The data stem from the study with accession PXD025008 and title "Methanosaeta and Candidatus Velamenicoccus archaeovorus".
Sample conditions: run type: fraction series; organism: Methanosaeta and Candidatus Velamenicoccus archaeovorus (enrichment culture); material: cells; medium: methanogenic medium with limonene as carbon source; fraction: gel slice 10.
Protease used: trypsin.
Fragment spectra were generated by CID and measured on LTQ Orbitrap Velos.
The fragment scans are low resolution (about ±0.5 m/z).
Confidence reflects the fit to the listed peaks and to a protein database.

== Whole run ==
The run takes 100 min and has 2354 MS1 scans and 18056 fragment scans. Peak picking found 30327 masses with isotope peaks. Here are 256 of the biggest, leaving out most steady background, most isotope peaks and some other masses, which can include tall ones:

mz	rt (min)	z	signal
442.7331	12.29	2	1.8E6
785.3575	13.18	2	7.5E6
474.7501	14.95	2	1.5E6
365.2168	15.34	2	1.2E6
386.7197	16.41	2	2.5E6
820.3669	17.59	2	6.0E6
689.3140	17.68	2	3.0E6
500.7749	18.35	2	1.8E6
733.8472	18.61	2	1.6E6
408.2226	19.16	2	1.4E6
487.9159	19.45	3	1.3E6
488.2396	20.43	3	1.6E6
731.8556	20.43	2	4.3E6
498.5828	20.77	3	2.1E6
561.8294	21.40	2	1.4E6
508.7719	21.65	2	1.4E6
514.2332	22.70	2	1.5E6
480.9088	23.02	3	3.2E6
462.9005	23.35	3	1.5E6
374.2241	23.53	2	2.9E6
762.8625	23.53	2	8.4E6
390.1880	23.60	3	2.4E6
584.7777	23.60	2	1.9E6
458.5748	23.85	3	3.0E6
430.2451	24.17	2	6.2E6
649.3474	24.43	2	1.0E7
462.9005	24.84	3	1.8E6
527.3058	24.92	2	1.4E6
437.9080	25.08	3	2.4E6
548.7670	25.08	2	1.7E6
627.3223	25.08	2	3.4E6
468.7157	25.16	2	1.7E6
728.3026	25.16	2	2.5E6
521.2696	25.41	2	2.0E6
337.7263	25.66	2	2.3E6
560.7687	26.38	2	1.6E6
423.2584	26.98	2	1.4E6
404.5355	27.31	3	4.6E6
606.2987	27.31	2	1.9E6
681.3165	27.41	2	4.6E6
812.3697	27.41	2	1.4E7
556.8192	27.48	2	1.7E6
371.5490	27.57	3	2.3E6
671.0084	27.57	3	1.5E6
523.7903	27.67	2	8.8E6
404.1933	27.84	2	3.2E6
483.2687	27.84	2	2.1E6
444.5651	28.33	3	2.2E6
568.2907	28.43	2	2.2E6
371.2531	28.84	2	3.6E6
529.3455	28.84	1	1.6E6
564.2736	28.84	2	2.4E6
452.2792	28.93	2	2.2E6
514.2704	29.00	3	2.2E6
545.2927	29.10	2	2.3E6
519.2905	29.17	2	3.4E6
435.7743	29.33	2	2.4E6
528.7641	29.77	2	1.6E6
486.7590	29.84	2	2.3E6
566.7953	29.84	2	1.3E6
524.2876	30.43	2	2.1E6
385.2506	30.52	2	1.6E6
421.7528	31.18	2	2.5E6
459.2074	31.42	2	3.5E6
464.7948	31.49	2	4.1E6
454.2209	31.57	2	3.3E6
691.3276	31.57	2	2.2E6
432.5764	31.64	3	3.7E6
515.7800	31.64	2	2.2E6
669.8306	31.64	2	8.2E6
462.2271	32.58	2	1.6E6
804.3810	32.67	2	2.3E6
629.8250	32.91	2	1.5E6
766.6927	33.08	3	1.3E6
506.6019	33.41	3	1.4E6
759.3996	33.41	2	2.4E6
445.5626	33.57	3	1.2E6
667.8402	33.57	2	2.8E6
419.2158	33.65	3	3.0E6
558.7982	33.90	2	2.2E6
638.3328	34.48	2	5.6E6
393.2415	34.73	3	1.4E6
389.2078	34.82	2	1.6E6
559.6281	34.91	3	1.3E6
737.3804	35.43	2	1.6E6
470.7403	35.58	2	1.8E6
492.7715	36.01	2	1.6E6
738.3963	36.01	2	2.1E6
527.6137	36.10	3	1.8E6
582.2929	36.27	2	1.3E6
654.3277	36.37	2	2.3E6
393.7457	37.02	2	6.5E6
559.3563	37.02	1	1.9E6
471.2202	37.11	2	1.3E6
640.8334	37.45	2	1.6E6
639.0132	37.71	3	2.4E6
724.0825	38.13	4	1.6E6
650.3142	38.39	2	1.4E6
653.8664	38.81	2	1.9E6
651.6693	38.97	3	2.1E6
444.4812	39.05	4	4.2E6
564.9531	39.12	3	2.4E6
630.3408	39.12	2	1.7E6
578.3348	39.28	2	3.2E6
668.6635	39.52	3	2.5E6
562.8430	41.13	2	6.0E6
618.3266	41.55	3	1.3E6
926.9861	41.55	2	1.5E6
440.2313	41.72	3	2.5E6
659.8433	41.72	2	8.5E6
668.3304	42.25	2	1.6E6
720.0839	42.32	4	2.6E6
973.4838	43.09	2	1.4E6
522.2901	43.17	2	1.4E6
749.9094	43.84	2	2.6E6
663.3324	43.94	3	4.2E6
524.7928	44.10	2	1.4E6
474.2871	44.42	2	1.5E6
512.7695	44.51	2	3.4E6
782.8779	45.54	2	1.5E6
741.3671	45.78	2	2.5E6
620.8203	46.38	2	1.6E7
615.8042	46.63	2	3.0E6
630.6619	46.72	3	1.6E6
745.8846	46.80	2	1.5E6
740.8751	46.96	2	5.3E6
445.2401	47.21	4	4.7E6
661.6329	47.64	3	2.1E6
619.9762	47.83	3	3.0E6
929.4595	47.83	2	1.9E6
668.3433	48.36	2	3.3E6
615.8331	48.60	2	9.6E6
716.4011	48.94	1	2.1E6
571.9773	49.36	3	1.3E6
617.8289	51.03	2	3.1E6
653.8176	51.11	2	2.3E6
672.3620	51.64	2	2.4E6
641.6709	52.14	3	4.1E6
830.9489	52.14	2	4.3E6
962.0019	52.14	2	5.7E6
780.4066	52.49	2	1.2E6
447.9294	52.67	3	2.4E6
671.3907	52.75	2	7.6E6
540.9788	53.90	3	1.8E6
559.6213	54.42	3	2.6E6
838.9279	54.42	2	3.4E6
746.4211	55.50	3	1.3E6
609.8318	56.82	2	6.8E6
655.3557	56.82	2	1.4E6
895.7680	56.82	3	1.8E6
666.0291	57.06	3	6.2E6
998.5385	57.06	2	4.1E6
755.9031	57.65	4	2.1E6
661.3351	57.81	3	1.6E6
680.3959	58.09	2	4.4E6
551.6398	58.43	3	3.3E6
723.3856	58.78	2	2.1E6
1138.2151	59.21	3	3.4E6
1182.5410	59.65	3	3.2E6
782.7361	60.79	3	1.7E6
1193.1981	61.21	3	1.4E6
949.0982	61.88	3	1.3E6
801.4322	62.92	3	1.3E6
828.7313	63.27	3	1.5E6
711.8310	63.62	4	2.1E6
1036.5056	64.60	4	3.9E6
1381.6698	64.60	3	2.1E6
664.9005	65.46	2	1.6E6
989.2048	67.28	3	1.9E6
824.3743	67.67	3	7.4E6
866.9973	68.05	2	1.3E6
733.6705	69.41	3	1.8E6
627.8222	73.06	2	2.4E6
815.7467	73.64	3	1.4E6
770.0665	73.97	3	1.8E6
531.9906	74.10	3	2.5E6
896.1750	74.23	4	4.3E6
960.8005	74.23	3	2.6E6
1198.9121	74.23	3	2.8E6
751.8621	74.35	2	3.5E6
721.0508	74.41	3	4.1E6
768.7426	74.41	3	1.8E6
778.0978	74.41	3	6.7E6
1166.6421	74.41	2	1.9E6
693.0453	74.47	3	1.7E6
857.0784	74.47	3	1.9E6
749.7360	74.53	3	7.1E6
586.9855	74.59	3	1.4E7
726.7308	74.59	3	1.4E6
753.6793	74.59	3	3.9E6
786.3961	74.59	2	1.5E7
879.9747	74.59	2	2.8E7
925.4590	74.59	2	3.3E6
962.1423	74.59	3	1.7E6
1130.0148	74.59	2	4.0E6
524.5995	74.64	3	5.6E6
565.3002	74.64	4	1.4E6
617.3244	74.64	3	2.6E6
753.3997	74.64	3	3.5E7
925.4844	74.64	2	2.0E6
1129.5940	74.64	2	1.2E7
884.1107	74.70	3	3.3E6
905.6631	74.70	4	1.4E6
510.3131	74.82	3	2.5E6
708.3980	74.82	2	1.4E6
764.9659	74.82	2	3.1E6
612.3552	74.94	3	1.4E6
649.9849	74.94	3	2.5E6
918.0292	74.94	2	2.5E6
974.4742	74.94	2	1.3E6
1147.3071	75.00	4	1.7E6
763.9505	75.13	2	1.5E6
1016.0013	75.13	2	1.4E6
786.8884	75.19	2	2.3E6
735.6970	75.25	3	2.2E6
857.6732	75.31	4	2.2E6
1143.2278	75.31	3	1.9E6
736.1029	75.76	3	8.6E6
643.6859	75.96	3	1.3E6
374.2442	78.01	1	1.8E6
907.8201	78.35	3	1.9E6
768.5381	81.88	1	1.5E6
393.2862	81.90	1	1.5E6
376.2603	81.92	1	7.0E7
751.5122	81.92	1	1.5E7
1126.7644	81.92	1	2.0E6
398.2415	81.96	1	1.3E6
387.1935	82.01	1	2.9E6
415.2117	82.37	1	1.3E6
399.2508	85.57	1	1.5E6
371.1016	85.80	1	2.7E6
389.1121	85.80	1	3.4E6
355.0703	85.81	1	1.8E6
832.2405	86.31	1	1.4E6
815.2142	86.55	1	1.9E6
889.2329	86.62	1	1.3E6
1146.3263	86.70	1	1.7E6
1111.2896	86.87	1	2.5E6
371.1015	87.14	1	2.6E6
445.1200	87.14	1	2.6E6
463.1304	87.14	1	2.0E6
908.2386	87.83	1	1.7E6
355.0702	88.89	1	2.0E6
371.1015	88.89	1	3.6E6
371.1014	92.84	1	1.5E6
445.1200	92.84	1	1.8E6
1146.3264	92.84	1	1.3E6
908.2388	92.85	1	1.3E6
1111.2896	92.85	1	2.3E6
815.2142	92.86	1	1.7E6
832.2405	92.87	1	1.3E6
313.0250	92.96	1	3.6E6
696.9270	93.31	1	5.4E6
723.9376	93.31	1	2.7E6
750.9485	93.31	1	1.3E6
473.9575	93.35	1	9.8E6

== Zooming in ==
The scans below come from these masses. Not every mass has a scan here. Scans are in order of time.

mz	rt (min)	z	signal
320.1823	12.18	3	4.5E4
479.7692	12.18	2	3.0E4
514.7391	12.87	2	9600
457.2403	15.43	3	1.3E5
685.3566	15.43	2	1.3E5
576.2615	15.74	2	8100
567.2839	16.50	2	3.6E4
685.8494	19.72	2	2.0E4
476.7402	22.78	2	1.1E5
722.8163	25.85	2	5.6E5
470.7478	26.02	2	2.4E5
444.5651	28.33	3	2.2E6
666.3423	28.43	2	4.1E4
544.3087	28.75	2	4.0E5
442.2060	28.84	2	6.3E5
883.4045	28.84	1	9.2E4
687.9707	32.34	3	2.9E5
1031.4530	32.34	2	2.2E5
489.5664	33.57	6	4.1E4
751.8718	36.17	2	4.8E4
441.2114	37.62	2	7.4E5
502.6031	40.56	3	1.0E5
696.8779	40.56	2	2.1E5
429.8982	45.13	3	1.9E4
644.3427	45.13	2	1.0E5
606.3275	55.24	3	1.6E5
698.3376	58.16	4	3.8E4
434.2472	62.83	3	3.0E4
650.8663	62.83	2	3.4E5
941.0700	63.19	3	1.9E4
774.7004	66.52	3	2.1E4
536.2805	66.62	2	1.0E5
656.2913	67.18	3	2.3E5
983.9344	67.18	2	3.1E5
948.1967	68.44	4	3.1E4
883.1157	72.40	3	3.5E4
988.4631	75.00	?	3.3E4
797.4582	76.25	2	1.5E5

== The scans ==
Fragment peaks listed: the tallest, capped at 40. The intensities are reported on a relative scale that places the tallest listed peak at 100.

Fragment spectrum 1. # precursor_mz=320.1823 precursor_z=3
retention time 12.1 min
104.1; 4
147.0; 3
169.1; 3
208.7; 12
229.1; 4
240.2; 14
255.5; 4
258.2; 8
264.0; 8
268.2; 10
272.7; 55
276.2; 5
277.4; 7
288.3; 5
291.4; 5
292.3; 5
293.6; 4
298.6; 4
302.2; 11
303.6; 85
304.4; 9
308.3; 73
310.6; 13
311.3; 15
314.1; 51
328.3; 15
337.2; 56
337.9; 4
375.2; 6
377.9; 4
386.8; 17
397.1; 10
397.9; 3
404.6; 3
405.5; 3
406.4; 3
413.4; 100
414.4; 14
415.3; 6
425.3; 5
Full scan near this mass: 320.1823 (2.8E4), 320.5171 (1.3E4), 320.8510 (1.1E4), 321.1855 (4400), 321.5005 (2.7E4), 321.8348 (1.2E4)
Peaks accounted for:
  337.2 y5^2
  386.8 y6^2
  268.2 b3-18
  169.1 b2-18
  147.0 y1
Best hit: EGVEQIRK [99%]

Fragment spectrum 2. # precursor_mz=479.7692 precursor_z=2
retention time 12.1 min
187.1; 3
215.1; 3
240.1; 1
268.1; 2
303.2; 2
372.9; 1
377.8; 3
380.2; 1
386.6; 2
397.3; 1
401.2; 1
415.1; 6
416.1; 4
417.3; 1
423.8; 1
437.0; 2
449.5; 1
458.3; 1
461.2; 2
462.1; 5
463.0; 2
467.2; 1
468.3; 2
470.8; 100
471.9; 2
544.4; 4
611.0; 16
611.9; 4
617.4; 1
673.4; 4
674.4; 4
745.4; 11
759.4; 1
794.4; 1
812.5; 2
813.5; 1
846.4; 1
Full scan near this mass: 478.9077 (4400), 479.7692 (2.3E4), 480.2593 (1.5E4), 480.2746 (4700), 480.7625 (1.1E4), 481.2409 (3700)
Peaks accounted for:
  470.8 precursor-18^2
  415.1 b4
  673.4 y5
  544.4 y4
  187.1 b2
  377.8 y6-18^2
Best hit: EGVEQIRK [99%]

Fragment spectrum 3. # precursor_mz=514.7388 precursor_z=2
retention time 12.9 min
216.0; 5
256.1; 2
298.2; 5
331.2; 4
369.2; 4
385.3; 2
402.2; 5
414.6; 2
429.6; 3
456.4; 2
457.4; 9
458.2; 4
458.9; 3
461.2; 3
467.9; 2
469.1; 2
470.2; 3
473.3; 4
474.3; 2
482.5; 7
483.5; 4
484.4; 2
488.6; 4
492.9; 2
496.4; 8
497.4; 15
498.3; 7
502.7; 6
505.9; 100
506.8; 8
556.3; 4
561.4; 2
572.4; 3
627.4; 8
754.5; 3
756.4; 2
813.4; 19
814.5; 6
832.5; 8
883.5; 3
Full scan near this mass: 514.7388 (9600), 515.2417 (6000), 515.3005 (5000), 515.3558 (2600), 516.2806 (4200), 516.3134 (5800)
Peaks accounted for:
  505.9 precursor-18^2
  813.4 y7
  457.4 y3
  627.4 y5
  814.5 y7 13C
  402.2 b4
  556.3 y4
  458.2 y3 13C
  473.3 b5
  572.4 b6
  756.4 y6
  256.1 b3-17
Best hit: NTGEAVYM[Oxidation]K [99%]

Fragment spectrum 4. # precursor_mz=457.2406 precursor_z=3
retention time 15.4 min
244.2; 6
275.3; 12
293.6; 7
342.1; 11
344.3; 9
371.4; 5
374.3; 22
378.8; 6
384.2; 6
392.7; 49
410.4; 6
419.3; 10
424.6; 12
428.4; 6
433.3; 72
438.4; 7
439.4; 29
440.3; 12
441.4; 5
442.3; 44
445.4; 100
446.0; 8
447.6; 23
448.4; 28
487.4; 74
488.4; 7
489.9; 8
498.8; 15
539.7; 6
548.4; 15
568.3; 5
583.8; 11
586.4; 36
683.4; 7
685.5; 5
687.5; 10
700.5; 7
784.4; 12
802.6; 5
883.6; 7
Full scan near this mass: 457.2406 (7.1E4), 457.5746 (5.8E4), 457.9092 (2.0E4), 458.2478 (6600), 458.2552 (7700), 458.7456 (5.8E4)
Peaks accounted for:
  487.4 y5
  433.3 b8-18^2
  392.7 b7^2
  442.3 b8^2
  586.4 y6
  374.3 y4
  498.8 b9^2
  548.4 b10^2
  784.4 b7
  275.3 y3
  583.8 b11^2
  342.1 b6^2
  687.5 y7
  344.3 y7^2
  489.9 b9-18^2
  883.6 b8
  683.4 b6
  488.4 y5 13C
  244.2 y5^2
  802.6 y8
  568.3 b5
Best hit: HTQSNDTVLVAGK [99%]

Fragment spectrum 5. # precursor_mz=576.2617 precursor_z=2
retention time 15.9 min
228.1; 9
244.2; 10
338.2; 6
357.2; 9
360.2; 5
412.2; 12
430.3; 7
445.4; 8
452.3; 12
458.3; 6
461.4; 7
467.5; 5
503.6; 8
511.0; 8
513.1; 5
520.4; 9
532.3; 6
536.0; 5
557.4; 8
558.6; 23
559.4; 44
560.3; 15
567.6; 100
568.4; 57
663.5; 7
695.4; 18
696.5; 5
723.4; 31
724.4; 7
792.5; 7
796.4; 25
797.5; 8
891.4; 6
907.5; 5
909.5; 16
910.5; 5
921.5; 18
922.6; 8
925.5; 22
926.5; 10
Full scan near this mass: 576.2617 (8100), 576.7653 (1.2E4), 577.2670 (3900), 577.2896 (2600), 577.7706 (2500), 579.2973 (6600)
Peaks accounted for:
  567.6 precursor-18^2
  921.5 y8
  452.3 y8-18^2
  357.2 y3-17
  445.4 y4
  922.6 y8 13C
  511.0 y9^2
  663.5 y6
  792.5 y7
  532.3 a5
  360.2 b3
Best hit: MVEEAM[Oxidation]AAQR [99%]

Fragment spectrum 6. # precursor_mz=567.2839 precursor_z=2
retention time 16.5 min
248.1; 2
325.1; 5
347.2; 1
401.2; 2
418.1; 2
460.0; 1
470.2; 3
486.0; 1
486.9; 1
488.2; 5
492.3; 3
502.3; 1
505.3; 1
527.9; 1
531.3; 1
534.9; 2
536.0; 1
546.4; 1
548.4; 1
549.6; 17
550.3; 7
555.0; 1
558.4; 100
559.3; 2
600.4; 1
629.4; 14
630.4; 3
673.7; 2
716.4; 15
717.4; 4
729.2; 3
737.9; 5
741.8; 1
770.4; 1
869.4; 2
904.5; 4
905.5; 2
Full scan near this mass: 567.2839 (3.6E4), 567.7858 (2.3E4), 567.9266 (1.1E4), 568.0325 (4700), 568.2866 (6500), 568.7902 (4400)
Peaks accounted for:
  558.4 precursor-18^2
  716.4 y7 or b7
  629.4 y6
  488.2 b5-17
  904.5 y9
  630.4 y6 13C
  401.2 b4-17
  905.5 y9 13C
Best hit: QTGMSPNAVTK [99%]

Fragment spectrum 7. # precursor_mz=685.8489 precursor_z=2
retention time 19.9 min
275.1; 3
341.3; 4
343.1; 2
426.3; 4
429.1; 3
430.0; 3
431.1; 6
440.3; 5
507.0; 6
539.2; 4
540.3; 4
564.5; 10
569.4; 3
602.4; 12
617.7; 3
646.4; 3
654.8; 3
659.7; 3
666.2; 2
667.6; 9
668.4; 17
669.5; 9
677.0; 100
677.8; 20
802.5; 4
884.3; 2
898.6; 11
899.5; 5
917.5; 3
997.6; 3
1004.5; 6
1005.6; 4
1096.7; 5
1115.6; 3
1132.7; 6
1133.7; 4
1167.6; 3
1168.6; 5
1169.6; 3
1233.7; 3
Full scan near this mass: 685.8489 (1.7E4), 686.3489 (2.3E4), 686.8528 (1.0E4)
Peaks accounted for:
  677.0 precursor-18^2
  1004.5 y10
  1132.7 y11
  1096.7 b10
  426.3 a4
  1005.6 y10 13C
  1133.7 y11 13C
  802.5 y8
  1115.6 y11-17
  1167.6 b11
  917.5 y9
  997.6 b9
  1233.7 y12
  275.1 y3
  666.2 b6-18
  884.3 b8
Best hit: HTQSN[Deamidated]DTVLVAGK [98%]

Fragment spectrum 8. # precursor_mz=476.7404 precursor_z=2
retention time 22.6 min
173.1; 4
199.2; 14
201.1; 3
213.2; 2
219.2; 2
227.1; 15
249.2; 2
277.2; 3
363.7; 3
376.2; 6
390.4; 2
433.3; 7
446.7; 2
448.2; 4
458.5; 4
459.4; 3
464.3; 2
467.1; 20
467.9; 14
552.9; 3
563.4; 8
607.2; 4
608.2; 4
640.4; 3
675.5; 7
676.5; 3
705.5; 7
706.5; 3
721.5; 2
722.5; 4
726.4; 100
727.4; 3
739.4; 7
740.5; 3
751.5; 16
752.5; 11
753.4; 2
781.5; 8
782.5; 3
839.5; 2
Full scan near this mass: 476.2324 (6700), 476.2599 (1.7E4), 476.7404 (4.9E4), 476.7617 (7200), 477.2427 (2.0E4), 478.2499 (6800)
Peaks accounted for:
  726.4 y6
  227.1 b2
  199.2 a2
  563.4 y5
  448.2 y4
  727.4 y6 13C
  390.4 b3
  721.5 b6
  839.5 y7
Best hit: IIYDSEGR [95%]

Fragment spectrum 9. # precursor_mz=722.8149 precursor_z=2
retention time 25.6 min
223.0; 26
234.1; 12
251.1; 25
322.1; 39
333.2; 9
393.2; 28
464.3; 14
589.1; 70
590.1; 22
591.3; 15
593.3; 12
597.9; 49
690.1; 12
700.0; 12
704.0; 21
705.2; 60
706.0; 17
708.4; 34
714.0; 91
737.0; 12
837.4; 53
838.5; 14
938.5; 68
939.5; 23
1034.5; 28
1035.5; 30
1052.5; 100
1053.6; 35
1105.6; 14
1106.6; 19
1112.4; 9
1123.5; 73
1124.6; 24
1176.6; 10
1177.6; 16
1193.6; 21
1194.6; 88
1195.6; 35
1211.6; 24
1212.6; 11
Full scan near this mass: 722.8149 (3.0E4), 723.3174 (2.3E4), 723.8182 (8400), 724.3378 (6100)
Peaks accounted for:
  1052.5 y9
  714.0 precursor-18^2
  1194.6 y11
  1123.5 y10
  938.5 y8
  837.4 y7
  597.9 y11^2
  322.1 b3
  1053.6 y9 13C
  1195.6 y11 13C
  708.4 y6
  1035.5 y9-17
  1034.5 y9-18
  393.2 b4
  223.0 a2
  251.1 b2
  1211.6 b11
  1124.6 y10 13C
  939.5 y8 13C
  1193.6 b11-18
  1106.6 y10-17
  1177.6 y11-17
  838.5 y7 13C
  464.3 y4
  1105.6 y10-18
  234.1 y2
  593.3 y5
  1212.6 b11 13C
  1176.6 y11-18
  333.2 y3
  1112.4 b10
Best hit: SYAANTEDEMVSK [99%]

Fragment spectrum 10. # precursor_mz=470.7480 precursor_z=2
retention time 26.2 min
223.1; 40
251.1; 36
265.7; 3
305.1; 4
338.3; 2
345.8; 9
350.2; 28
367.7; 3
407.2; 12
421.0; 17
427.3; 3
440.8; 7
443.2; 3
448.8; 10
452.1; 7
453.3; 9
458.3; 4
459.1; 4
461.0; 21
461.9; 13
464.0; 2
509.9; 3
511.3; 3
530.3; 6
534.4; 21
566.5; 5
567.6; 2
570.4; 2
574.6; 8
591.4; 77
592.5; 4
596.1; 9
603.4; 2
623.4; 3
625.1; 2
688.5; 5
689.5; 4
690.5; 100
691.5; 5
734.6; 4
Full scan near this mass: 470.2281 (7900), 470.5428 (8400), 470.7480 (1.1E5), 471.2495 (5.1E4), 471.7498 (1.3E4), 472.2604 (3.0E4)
Peaks accounted for:
  690.5 y6
  591.4 y5
  223.1 a2
  251.1 b2
  350.2 b3
  534.4 y4
  407.2 b4
  345.8 y6^2
  691.5 y6 13C
  592.5 y5 13C
  427.3 y7^2
  603.4 b6
  338.3 y2
Best hit: SYVGPVYR [99%]

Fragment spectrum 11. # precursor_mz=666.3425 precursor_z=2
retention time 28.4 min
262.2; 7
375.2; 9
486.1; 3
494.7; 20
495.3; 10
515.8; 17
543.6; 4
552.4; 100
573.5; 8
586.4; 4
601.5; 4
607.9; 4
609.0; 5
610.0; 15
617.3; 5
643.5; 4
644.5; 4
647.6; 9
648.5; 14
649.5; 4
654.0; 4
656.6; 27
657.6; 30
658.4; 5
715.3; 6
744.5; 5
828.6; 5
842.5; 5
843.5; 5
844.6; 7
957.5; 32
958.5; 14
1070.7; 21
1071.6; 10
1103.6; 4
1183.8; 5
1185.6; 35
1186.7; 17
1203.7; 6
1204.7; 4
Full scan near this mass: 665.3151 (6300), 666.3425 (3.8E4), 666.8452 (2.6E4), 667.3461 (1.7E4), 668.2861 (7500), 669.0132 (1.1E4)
Peaks accounted for:
  552.4 y9^2
  1185.6 b10
  957.5 b8
  657.6 precursor-18^2
  1070.7 b9
  494.7 y8^2
  1186.7 b10 13C
  610.0 y10^2
  958.5 b8 13C
  1071.6 b9 13C
  375.2 y3
  262.2 y2
  715.3 b6
  617.3 y5
  828.6 b7
  1103.6 y9
Best hit: IDDNTRIEIDK [99%]

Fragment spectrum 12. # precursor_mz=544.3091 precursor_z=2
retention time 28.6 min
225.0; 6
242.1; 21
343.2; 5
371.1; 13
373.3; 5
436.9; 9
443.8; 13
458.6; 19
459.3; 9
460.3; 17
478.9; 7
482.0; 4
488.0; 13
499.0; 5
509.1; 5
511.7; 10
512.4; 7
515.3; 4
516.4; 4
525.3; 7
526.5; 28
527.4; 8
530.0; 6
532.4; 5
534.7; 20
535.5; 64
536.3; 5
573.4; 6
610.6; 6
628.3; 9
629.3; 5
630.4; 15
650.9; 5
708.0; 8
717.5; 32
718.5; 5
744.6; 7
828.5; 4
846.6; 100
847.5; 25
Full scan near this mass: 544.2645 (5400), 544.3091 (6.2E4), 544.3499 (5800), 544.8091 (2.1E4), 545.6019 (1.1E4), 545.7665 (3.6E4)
Peaks accounted for:
  846.6 y8
  535.5 precursor-18^2
  717.5 y7
  847.5 y8 13C
  242.1 b2
  460.3 y4
  630.4 y6
  488.0 y9^2
  371.1 b3
  628.3 b6
  225.0 b2-17
  573.4 y5
  718.5 y7 13C
  343.2 a3
  373.3 y3
  629.3 b6 13C
  828.5 y8-18
  515.3 b5
Best hit: LQESGISVVR [99%]

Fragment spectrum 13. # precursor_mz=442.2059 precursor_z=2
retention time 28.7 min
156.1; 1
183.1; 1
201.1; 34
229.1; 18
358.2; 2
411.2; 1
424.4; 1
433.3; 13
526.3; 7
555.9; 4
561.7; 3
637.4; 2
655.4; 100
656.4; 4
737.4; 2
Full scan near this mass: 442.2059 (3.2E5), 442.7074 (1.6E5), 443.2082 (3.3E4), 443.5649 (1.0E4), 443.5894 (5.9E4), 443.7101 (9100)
Peaks accounted for:
  655.4 y5
  201.1 a2
  229.1 b2
  433.3 precursor-18^2
  526.3 y4
  656.4 y5 13C
  358.2 b3
  737.4 b6
  637.4 y5-18
  411.2 y3
Best hit: DIEDYTK [99%]

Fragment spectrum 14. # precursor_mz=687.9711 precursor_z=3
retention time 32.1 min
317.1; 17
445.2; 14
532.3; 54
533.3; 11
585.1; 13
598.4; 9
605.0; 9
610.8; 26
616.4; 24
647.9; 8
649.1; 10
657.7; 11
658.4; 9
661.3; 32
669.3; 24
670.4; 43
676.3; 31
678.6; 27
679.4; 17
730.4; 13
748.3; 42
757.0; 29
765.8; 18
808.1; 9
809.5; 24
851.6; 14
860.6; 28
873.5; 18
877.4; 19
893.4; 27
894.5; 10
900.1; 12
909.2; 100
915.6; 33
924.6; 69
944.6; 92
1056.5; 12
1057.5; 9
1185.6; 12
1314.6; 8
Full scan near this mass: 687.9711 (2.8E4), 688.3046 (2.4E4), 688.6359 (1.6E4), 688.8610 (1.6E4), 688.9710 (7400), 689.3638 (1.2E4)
Peaks accounted for:
  909.2 b16^2
  944.6 b17^2
  924.6 y16^2
  532.3 y5
  748.3 y7
  661.3 y6
  757.0 b13-18^2
  860.6 y15^2
  893.4 b8
  616.4 b6
  809.5 b14^2
  877.4 y8
  873.5 b15^2
  765.8 b13^2
  317.1 y3
  851.6 y15-18^2
  445.2 y4
  730.4 b7
  1056.5 b9
  900.1 b16-18^2
  1185.6 b10
  533.3 y5 13C
  657.7 b11^2 or y11-18^2
  894.5 b8 13C
  1057.5 b9 13C
  1314.6 b11 or y11-18
Best hit: TIQSGENYYEESESQAAR [99%]

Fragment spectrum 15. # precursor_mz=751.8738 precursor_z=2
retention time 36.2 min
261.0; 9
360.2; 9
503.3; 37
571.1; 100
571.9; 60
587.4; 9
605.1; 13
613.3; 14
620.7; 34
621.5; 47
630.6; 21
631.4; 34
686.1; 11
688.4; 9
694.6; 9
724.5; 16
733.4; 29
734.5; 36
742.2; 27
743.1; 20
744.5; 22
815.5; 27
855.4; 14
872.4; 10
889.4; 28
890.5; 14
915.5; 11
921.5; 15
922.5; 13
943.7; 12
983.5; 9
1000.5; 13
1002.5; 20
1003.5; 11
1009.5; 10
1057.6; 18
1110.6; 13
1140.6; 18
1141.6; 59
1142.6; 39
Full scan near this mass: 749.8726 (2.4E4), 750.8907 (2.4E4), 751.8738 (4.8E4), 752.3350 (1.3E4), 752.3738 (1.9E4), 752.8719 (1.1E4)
Peaks accounted for:
  503.3 y4
  631.4 y5
  815.5 y7
  744.5 y6
  1057.6 y9
  613.3 y5-18
  855.4 b8-17
  1110.6 y10-18
  1000.5 b9
  943.7 y8
  872.4 b8
  688.4 b6
  983.5 b9-17
Best hit: MNEANQALQSIQR [99%]

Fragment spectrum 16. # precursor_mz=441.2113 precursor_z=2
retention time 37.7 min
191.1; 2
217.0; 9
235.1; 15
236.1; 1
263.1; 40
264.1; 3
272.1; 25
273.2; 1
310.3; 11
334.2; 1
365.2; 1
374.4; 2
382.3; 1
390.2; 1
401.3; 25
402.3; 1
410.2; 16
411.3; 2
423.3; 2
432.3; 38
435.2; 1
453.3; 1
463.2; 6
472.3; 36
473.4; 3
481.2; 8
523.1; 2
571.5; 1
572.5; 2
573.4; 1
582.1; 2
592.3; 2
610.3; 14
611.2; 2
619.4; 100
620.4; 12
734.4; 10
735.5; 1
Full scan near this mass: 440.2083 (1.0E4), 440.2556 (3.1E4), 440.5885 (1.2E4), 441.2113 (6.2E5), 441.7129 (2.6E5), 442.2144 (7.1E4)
Peaks accounted for:
  619.4 y5
  263.1 b2
  432.3 precursor-18^2
  472.3 y4
  401.3 y3
  272.1 y2
  410.2 b3
  235.1 a2
  610.3 b5
  620.4 y5 13C
  310.3 y5^2
  734.4 y6
  481.2 b4
  463.2 b4-18
  473.4 y4 13C
  611.2 b5 13C
  411.3 b3 13C
  592.3 b5-18
  402.3 y3 13C
  735.5 y6 13C
Best hit: FDFAEPR [99%]

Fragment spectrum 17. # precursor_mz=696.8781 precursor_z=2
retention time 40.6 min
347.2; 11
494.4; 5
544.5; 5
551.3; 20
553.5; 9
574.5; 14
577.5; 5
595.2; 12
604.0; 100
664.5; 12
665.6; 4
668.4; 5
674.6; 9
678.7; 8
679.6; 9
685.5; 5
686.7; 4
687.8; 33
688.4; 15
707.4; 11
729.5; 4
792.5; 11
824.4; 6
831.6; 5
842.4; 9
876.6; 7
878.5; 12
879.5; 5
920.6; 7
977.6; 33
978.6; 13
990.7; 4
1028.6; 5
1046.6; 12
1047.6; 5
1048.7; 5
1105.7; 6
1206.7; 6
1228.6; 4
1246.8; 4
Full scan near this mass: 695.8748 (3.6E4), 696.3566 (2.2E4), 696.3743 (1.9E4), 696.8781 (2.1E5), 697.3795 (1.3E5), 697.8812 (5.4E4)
Peaks accounted for: none
Best hit: not identified

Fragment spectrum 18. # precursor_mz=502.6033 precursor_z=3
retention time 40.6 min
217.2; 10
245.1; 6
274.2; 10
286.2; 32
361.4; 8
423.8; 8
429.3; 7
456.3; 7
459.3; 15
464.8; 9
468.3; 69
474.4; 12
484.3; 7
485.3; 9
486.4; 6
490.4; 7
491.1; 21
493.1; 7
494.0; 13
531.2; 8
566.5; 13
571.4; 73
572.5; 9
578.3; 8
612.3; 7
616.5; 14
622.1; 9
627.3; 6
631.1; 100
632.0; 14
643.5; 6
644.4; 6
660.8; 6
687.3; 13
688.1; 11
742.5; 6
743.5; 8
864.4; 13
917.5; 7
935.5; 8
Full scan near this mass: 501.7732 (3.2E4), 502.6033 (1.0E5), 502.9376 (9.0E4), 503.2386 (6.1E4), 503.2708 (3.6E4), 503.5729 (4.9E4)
Peaks accounted for: none
Best hit: unassigned

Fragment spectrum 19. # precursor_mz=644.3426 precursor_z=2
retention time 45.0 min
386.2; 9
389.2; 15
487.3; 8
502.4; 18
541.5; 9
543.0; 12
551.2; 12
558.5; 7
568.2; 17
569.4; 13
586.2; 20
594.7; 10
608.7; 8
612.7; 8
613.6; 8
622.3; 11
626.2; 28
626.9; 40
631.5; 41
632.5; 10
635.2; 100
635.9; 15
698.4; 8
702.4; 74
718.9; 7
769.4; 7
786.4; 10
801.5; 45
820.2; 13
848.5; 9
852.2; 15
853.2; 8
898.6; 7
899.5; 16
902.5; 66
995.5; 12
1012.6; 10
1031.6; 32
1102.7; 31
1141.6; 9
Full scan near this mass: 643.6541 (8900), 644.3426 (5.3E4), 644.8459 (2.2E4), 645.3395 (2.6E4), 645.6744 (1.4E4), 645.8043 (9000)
Peaks accounted for:
  635.2 precursor-18^2
  702.4 y6
  902.5 y8
  801.5 y7
  631.5 y5
  1031.6 y9
  1102.7 y10
  586.2 b6
  502.4 y4
  568.2 b6-18
  899.5 b9
  389.2 y3
  543.0 y10-18^2
  995.5 b10-17
  786.4 b8
  1012.6 b10
  632.5 y5 13C
  386.2 b4
  1141.6 b11
  487.3 b5
  769.4 b8-17
Best hit: ANAETVAEIIEK [99%]

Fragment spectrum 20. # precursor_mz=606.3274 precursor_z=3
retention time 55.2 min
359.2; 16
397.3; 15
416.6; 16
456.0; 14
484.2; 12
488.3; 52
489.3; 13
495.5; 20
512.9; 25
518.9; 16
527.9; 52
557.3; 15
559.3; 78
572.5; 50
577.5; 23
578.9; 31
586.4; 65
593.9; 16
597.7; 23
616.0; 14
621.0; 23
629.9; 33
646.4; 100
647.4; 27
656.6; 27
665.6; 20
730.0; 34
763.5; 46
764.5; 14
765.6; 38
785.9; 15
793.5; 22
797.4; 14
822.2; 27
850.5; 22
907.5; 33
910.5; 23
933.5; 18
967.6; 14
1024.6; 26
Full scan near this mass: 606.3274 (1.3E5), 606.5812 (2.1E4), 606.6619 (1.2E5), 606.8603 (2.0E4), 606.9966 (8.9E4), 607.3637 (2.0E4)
Peaks accounted for: none
Best hit: no peptide assigned

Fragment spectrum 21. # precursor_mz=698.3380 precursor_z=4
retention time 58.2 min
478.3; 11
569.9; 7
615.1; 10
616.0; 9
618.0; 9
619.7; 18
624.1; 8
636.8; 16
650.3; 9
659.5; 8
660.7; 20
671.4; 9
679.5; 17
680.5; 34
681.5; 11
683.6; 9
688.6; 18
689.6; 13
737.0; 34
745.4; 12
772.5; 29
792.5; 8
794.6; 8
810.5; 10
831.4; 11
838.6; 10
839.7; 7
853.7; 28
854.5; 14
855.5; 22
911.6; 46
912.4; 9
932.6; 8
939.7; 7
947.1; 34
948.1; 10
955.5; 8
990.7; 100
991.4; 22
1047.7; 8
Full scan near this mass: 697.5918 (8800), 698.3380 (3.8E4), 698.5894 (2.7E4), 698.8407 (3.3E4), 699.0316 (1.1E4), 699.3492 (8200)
Peaks accounted for:
  990.7 y17^2
  911.6 y15^2
  680.5 y11^2
  947.1 y16^2
  737.0 y12^2
  772.5 y13^2
  679.5 b7-18
  831.4 y22^3
  810.5 b8
  792.5 b8-18
  794.6 y6
  659.5 b13^2
  624.1 b12^2
  569.9 y14^3
Best hit: GKLPAETISADYALEYGTDSLYM[Oxidation]HK picked at isotope +1 [90%]

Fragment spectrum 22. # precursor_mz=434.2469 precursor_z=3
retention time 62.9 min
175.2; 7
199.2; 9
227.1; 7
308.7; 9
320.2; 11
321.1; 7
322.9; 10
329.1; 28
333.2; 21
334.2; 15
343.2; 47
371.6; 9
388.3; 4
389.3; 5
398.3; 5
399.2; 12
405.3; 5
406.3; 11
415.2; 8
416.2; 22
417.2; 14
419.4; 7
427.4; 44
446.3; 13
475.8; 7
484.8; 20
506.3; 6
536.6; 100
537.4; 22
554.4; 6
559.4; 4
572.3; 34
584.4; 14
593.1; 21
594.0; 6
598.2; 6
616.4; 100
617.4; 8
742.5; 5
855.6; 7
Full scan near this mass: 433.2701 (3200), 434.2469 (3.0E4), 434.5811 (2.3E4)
Peaks accounted for:
  616.4 y6
  343.2 b6^2
  572.3 b5
  329.1 a3
  416.2 y8^2
  333.2 y3
  484.8 b9^2
  446.3 y4
  371.6 b7^2
  308.7 y6^2
  617.4 y6 13C
  419.4 b8-18^2
  475.8 b9-18^2
  855.6 b8
  554.4 b5-18
  742.5 b7
  559.4 y5
Best hit: AWVNTLGLLGEK [99%]

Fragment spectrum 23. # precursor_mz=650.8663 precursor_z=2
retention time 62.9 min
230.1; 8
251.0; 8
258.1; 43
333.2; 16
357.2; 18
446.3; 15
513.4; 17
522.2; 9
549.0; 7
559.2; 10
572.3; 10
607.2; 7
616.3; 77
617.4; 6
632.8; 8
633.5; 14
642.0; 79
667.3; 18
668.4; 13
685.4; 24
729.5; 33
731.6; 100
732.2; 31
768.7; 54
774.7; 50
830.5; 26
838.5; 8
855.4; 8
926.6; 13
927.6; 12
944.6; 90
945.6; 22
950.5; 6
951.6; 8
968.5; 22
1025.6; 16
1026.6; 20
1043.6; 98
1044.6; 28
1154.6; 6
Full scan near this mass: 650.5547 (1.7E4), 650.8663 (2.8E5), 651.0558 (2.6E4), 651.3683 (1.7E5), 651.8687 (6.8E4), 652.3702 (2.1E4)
The same neutral mass as scan 22, at another charge and at about the same time. Recurring here: scan 22's b5, b8, y3, y4, y5 and y6.
Peaks accounted for:
  1043.6 y10
  944.6 y9
  642.0 precursor-18^2
  616.3 y6
  258.1 b2
  729.5 y7
  1044.6 y10 13C
  830.5 y8
  685.4 b6
  968.5 b9
  945.6 y9 13C
  1026.6 y10-17
  357.2 b3
  667.3 b6-18
  513.4 y10-18^2
  1025.6 b10
  333.2 y3
  446.3 y4
  926.6 y9-18
  559.2 y5
  572.3 b5
  522.2 y10^2
  838.5 b8-17
  951.6 b9-17
  855.4 b8
  230.1 a2
  617.4 y6 13C
  1154.6 b11
  950.5 b9-18
Best hit: AWVNTLGLLGEK [99%]

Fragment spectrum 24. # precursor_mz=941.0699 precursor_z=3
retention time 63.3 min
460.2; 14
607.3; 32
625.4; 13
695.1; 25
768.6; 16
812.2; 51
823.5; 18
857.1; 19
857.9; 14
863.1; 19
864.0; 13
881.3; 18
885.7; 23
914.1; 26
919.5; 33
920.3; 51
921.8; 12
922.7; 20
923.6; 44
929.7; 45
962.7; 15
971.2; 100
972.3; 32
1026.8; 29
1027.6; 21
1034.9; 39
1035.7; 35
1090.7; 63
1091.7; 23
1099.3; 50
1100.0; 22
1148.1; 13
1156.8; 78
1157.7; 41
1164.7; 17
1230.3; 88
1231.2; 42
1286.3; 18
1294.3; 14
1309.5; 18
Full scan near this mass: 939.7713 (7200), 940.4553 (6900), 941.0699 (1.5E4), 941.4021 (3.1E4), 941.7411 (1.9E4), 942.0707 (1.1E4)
Peaks accounted for:
  971.2 y17^2
  1230.3 y21^2 or b21^2
  1156.8 y20^2
  920.3 b8-18
  812.2 y14^2
  1099.3 y19^2
  1034.9 y18^2
  607.3 y5
  695.1 y12^2
  885.7 y15^2
  881.3 b7
  1286.3 b11
  823.5 y7
  768.6 y13^2
  460.2 y4
  1294.3 y22^2
  625.4 b5
Best hit: M[Oxidation]SQFDQQGNFSFGIEEHTDFPGMR [99%]

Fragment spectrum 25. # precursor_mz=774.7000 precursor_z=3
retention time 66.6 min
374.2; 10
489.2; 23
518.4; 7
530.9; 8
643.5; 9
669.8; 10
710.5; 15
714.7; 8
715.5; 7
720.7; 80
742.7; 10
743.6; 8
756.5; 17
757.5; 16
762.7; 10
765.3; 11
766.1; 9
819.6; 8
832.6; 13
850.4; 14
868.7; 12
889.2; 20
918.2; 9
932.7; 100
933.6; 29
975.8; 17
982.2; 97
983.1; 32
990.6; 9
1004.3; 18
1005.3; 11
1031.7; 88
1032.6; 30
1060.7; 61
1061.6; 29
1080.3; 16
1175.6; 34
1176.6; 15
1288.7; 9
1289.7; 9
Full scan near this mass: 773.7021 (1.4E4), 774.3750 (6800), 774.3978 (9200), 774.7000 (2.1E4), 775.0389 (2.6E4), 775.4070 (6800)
Peaks accounted for:
  932.7 y16^2
  982.2 y17^2
  1031.7 y18^2
  720.7 y19^3
  889.2 y15^2
  1080.3 y19^2
  710.5 y12^2
  832.6 y14^2
  819.6 y6
  518.4 y4
Best hit: YPVVSIEDGLAEDDWDGWKK [90%]

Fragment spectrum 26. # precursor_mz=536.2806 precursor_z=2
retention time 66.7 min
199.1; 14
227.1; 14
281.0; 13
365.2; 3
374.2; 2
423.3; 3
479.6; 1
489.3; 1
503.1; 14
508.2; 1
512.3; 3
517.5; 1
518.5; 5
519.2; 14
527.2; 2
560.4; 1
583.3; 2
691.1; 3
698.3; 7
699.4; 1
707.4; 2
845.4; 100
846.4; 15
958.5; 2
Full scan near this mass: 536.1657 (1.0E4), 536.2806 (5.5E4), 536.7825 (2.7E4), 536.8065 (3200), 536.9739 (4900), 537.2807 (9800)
Peaks accounted for:
  845.4 y7
  846.4 y7 13C
  199.1 a2
  227.1 b2
  698.3 y6
  423.3 y7^2
  512.3 y4
  365.2 y3
  583.3 y5
  527.2 precursor-18^2
  374.2 b3
  958.5 y8
  707.4 b6
  560.4 b5
  489.3 b4
  699.4 y6 13C
Best hit: LIFDAFSMK [99%]

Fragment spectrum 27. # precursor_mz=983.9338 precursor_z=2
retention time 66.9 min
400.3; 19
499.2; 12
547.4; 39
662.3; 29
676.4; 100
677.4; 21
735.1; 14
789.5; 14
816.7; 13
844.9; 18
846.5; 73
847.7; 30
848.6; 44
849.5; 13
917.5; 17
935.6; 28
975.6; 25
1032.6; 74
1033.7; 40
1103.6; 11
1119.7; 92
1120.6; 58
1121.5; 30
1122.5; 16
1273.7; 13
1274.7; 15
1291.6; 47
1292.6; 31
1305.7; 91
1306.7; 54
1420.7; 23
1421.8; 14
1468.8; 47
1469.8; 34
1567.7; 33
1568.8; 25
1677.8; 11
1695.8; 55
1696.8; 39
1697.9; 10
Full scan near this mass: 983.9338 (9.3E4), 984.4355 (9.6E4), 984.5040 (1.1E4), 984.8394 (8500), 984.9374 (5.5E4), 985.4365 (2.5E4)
Peaks accounted for:
  676.4 y5
  1119.7 y10
  1305.7 y11
  1032.6 y9
  846.5 y7
  1120.6 y10 13C
  1695.8 b14
  1306.7 y11 13C
  1468.8 y12
  1291.6 b11
  848.6 b6
  1033.7 y9 13C
  547.4 y4
  1696.8 b14 13C
  1469.8 y12 13C
  1567.7 b13
  1292.6 b11 13C
  847.7 y7 13C
  662.3 b5
  935.6 b7
  1568.8 b13 13C
  975.6 y8
  1420.7 b12
  677.4 y5 13C
  400.3 y3
  844.9 y14^2
  917.5 b7-18
  789.5 y6
  1421.8 b12 13C
  735.1 y12^2
  816.7 y13^2
  1273.7 b11-18
  849.5 b6 13C
  499.2 b4
  1103.6 b9-18
  1677.8 b14-18
Best hit: DYGYYWSGEGIEFQPR [99%]

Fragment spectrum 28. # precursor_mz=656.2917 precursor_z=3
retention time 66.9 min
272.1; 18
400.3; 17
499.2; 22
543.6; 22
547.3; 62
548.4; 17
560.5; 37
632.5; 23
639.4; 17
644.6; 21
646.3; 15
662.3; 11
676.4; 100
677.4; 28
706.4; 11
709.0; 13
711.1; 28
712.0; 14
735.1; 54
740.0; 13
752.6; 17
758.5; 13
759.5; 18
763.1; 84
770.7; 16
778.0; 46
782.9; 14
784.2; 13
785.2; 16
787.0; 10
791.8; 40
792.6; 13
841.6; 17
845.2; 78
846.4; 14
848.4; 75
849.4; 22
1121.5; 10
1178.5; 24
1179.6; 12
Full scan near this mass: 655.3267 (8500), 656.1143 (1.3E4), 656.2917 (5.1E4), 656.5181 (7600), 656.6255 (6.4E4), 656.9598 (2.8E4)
Same neutral mass as scan 27, at another charge and at about the same time. Recurring here: that scan's b4, b5, y3, y4, y5, y12^2 and y14^2.
Peaks accounted for:
  676.4 y5
  845.2 y14^2
  848.4 b6 or b14^2
  547.3 y4
  735.1 y12^2
  560.5 y10^2
  677.4 y5 13C
  711.1 b12^2
  1178.5 b10
  499.2 b4
  644.6 y11-18^2
  272.1 y2
  548.4 y4 13C
  400.3 y3
  646.3 b11^2
  784.2 b13^2
  1179.6 b10 13C
  662.3 b5
  1121.5 b9
Best hit: DYGYYWSGEGIEFQPR [99%]

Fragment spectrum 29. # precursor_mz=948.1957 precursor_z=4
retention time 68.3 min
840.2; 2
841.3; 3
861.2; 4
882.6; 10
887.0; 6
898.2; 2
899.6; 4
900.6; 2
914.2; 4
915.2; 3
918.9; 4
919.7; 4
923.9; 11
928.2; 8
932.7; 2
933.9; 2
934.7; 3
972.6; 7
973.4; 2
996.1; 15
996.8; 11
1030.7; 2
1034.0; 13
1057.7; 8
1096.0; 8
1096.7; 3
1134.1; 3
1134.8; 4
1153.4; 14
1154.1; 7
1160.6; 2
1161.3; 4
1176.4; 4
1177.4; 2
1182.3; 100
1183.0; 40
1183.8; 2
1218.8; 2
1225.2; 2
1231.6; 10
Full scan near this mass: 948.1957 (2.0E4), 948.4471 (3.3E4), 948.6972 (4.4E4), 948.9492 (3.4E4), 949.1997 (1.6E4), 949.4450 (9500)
Peaks accounted for:
  1182.3 y31^3
  996.1 y25^3 or b26^3
Best hit: VFSGDDALADEIDDQYKIDINKM[Oxidation]FPEDQAETLK [90%]

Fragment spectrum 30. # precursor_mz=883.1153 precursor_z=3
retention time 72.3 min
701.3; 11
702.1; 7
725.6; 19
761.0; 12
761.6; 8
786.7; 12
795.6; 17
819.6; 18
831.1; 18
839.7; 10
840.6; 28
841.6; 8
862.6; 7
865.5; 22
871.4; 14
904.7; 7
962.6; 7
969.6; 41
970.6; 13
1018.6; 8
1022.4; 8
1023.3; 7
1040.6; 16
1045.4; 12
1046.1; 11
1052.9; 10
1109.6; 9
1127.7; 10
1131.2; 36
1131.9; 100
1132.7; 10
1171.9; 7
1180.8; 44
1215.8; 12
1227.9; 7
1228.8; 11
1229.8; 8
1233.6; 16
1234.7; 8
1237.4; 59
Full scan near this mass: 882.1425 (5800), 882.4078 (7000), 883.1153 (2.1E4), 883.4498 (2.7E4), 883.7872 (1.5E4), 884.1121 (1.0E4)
Peaks accounted for:
  1237.4 b24^2
  1180.8 b23^2
  969.6 y8
  1131.2 b22^2
  840.6 y7
  725.6 y6
  831.1 b17-18^2
  795.6 b16-18^2
  1040.6 y9
  1233.6 b12
  970.6 y8 13C
  761.0 b15^2
  1228.8 y11
  1127.7 y10
  1052.9 y20^2
  1234.7 b12 13C
  841.6 y7 13C
  1229.8 y11 13C
  904.7 b18^2
  962.6 b9
Best hit: TSLEIDSDTGTISVTSAEDPLQVLR [90%]

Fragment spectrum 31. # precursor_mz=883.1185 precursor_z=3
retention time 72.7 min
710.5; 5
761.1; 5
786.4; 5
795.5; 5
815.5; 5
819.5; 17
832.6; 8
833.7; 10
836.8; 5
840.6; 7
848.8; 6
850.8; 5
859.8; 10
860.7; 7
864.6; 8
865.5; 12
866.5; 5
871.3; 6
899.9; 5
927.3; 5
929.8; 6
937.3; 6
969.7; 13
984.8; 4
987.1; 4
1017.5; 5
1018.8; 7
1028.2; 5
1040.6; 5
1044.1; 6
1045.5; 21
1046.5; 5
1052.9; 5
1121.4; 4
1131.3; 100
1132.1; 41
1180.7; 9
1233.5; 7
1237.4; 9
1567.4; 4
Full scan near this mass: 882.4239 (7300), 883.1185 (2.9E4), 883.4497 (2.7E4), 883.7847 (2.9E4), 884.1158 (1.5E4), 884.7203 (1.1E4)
The same precursor as scan 30 and at about the same time. The peaks in common include scan 30's b15^2, b22^2, b23^2, b24^2, y7, y8, y9 and y20^2.
Peaks accounted for:
  1131.3 b22^2
  969.7 y8
  1237.4 b24^2
  1180.7 b23^2
  840.6 y7
  1233.5 b12
  1052.9 y20^2
  795.5 b16-18^2
  761.1 b15^2
  1040.6 y9
  710.5 b14^2
Best hit: TSLEIDSDTGTISVTSAEDPLQVLR [60%]

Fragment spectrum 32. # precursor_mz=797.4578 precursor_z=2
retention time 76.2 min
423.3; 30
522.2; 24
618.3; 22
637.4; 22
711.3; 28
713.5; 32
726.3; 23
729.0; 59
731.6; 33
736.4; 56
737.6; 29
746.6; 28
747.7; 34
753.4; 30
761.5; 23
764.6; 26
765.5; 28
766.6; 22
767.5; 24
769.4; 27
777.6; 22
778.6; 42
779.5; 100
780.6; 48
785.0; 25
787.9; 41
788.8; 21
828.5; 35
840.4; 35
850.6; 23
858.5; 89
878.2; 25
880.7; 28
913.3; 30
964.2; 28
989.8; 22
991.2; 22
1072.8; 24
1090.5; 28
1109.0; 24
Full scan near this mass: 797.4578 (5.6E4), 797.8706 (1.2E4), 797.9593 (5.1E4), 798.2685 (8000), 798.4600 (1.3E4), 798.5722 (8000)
Peaks accounted for:
  858.5 y8
  736.4 b7
  423.3 b4
  737.6 b7 13C
  1072.8 y10
  522.2 b5
  761.5 y7
  637.4 b6
Best hit: [Gln->pyro-Glu]-QVVIVDVPLNTITVT [65%]

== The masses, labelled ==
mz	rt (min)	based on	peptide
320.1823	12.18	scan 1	EGVEQIRK
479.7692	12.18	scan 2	EGVEQIRK
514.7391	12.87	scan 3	NTGEAVYM[Oxidation]K
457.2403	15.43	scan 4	HTQSNDTVLVAGK
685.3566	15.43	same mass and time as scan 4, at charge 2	HTQSNDTVLVAGK
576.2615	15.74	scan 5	MVEEAM[Oxidation]AAQR
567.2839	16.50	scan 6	QTGMSPNAVTK
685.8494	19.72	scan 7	HTQSN[Deamidated]DTVLVAGK
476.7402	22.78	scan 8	IIYDSEGR
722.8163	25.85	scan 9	SYAANTEDEMVSK
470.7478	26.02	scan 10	SYVGPVYR
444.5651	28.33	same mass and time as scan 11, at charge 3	IDDNTRIEIDK
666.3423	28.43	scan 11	IDDNTRIEIDK
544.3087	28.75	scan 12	LQESGISVVR
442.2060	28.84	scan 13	DIEDYTK
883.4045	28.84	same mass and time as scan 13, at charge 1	DIEDYTK
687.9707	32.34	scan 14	TIQSGENYYEESESQAAR
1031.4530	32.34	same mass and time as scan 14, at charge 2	TIQSGENYYEESESQAAR
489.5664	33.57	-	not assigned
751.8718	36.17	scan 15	MNEANQALQSIQR
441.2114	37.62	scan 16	FDFAEPR
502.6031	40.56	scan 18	not assigned
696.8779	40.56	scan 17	not assigned
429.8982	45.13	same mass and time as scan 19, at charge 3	ANAETVAEIIEK
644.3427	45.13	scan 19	ANAETVAEIIEK
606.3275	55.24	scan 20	not assigned
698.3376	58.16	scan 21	GKLPAETISADYALEYGTDSLYM[Oxidation]HK picked at isotope +1
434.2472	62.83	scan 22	AWVNTLGLLGEK
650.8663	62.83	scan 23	AWVNTLGLLGEK
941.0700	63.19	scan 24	M[Oxidation]SQFDQQGNFSFGIEEHTDFPGMR
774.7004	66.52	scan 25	YPVVSIEDGLAEDDWDGWKK
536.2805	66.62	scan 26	LIFDAFSMK
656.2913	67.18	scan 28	DYGYYWSGEGIEFQPR
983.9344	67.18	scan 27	DYGYYWSGEGIEFQPR
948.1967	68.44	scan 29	VFSGDDALADEIDDQYKIDINKM[Oxidation]FPEDQAETLK
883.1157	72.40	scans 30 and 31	TSLEIDSDTGTISVTSAEDPLQVLR
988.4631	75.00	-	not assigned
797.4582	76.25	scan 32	[Gln->pyro-Glu]-QVVIVDVPLNTITVT (uncertain)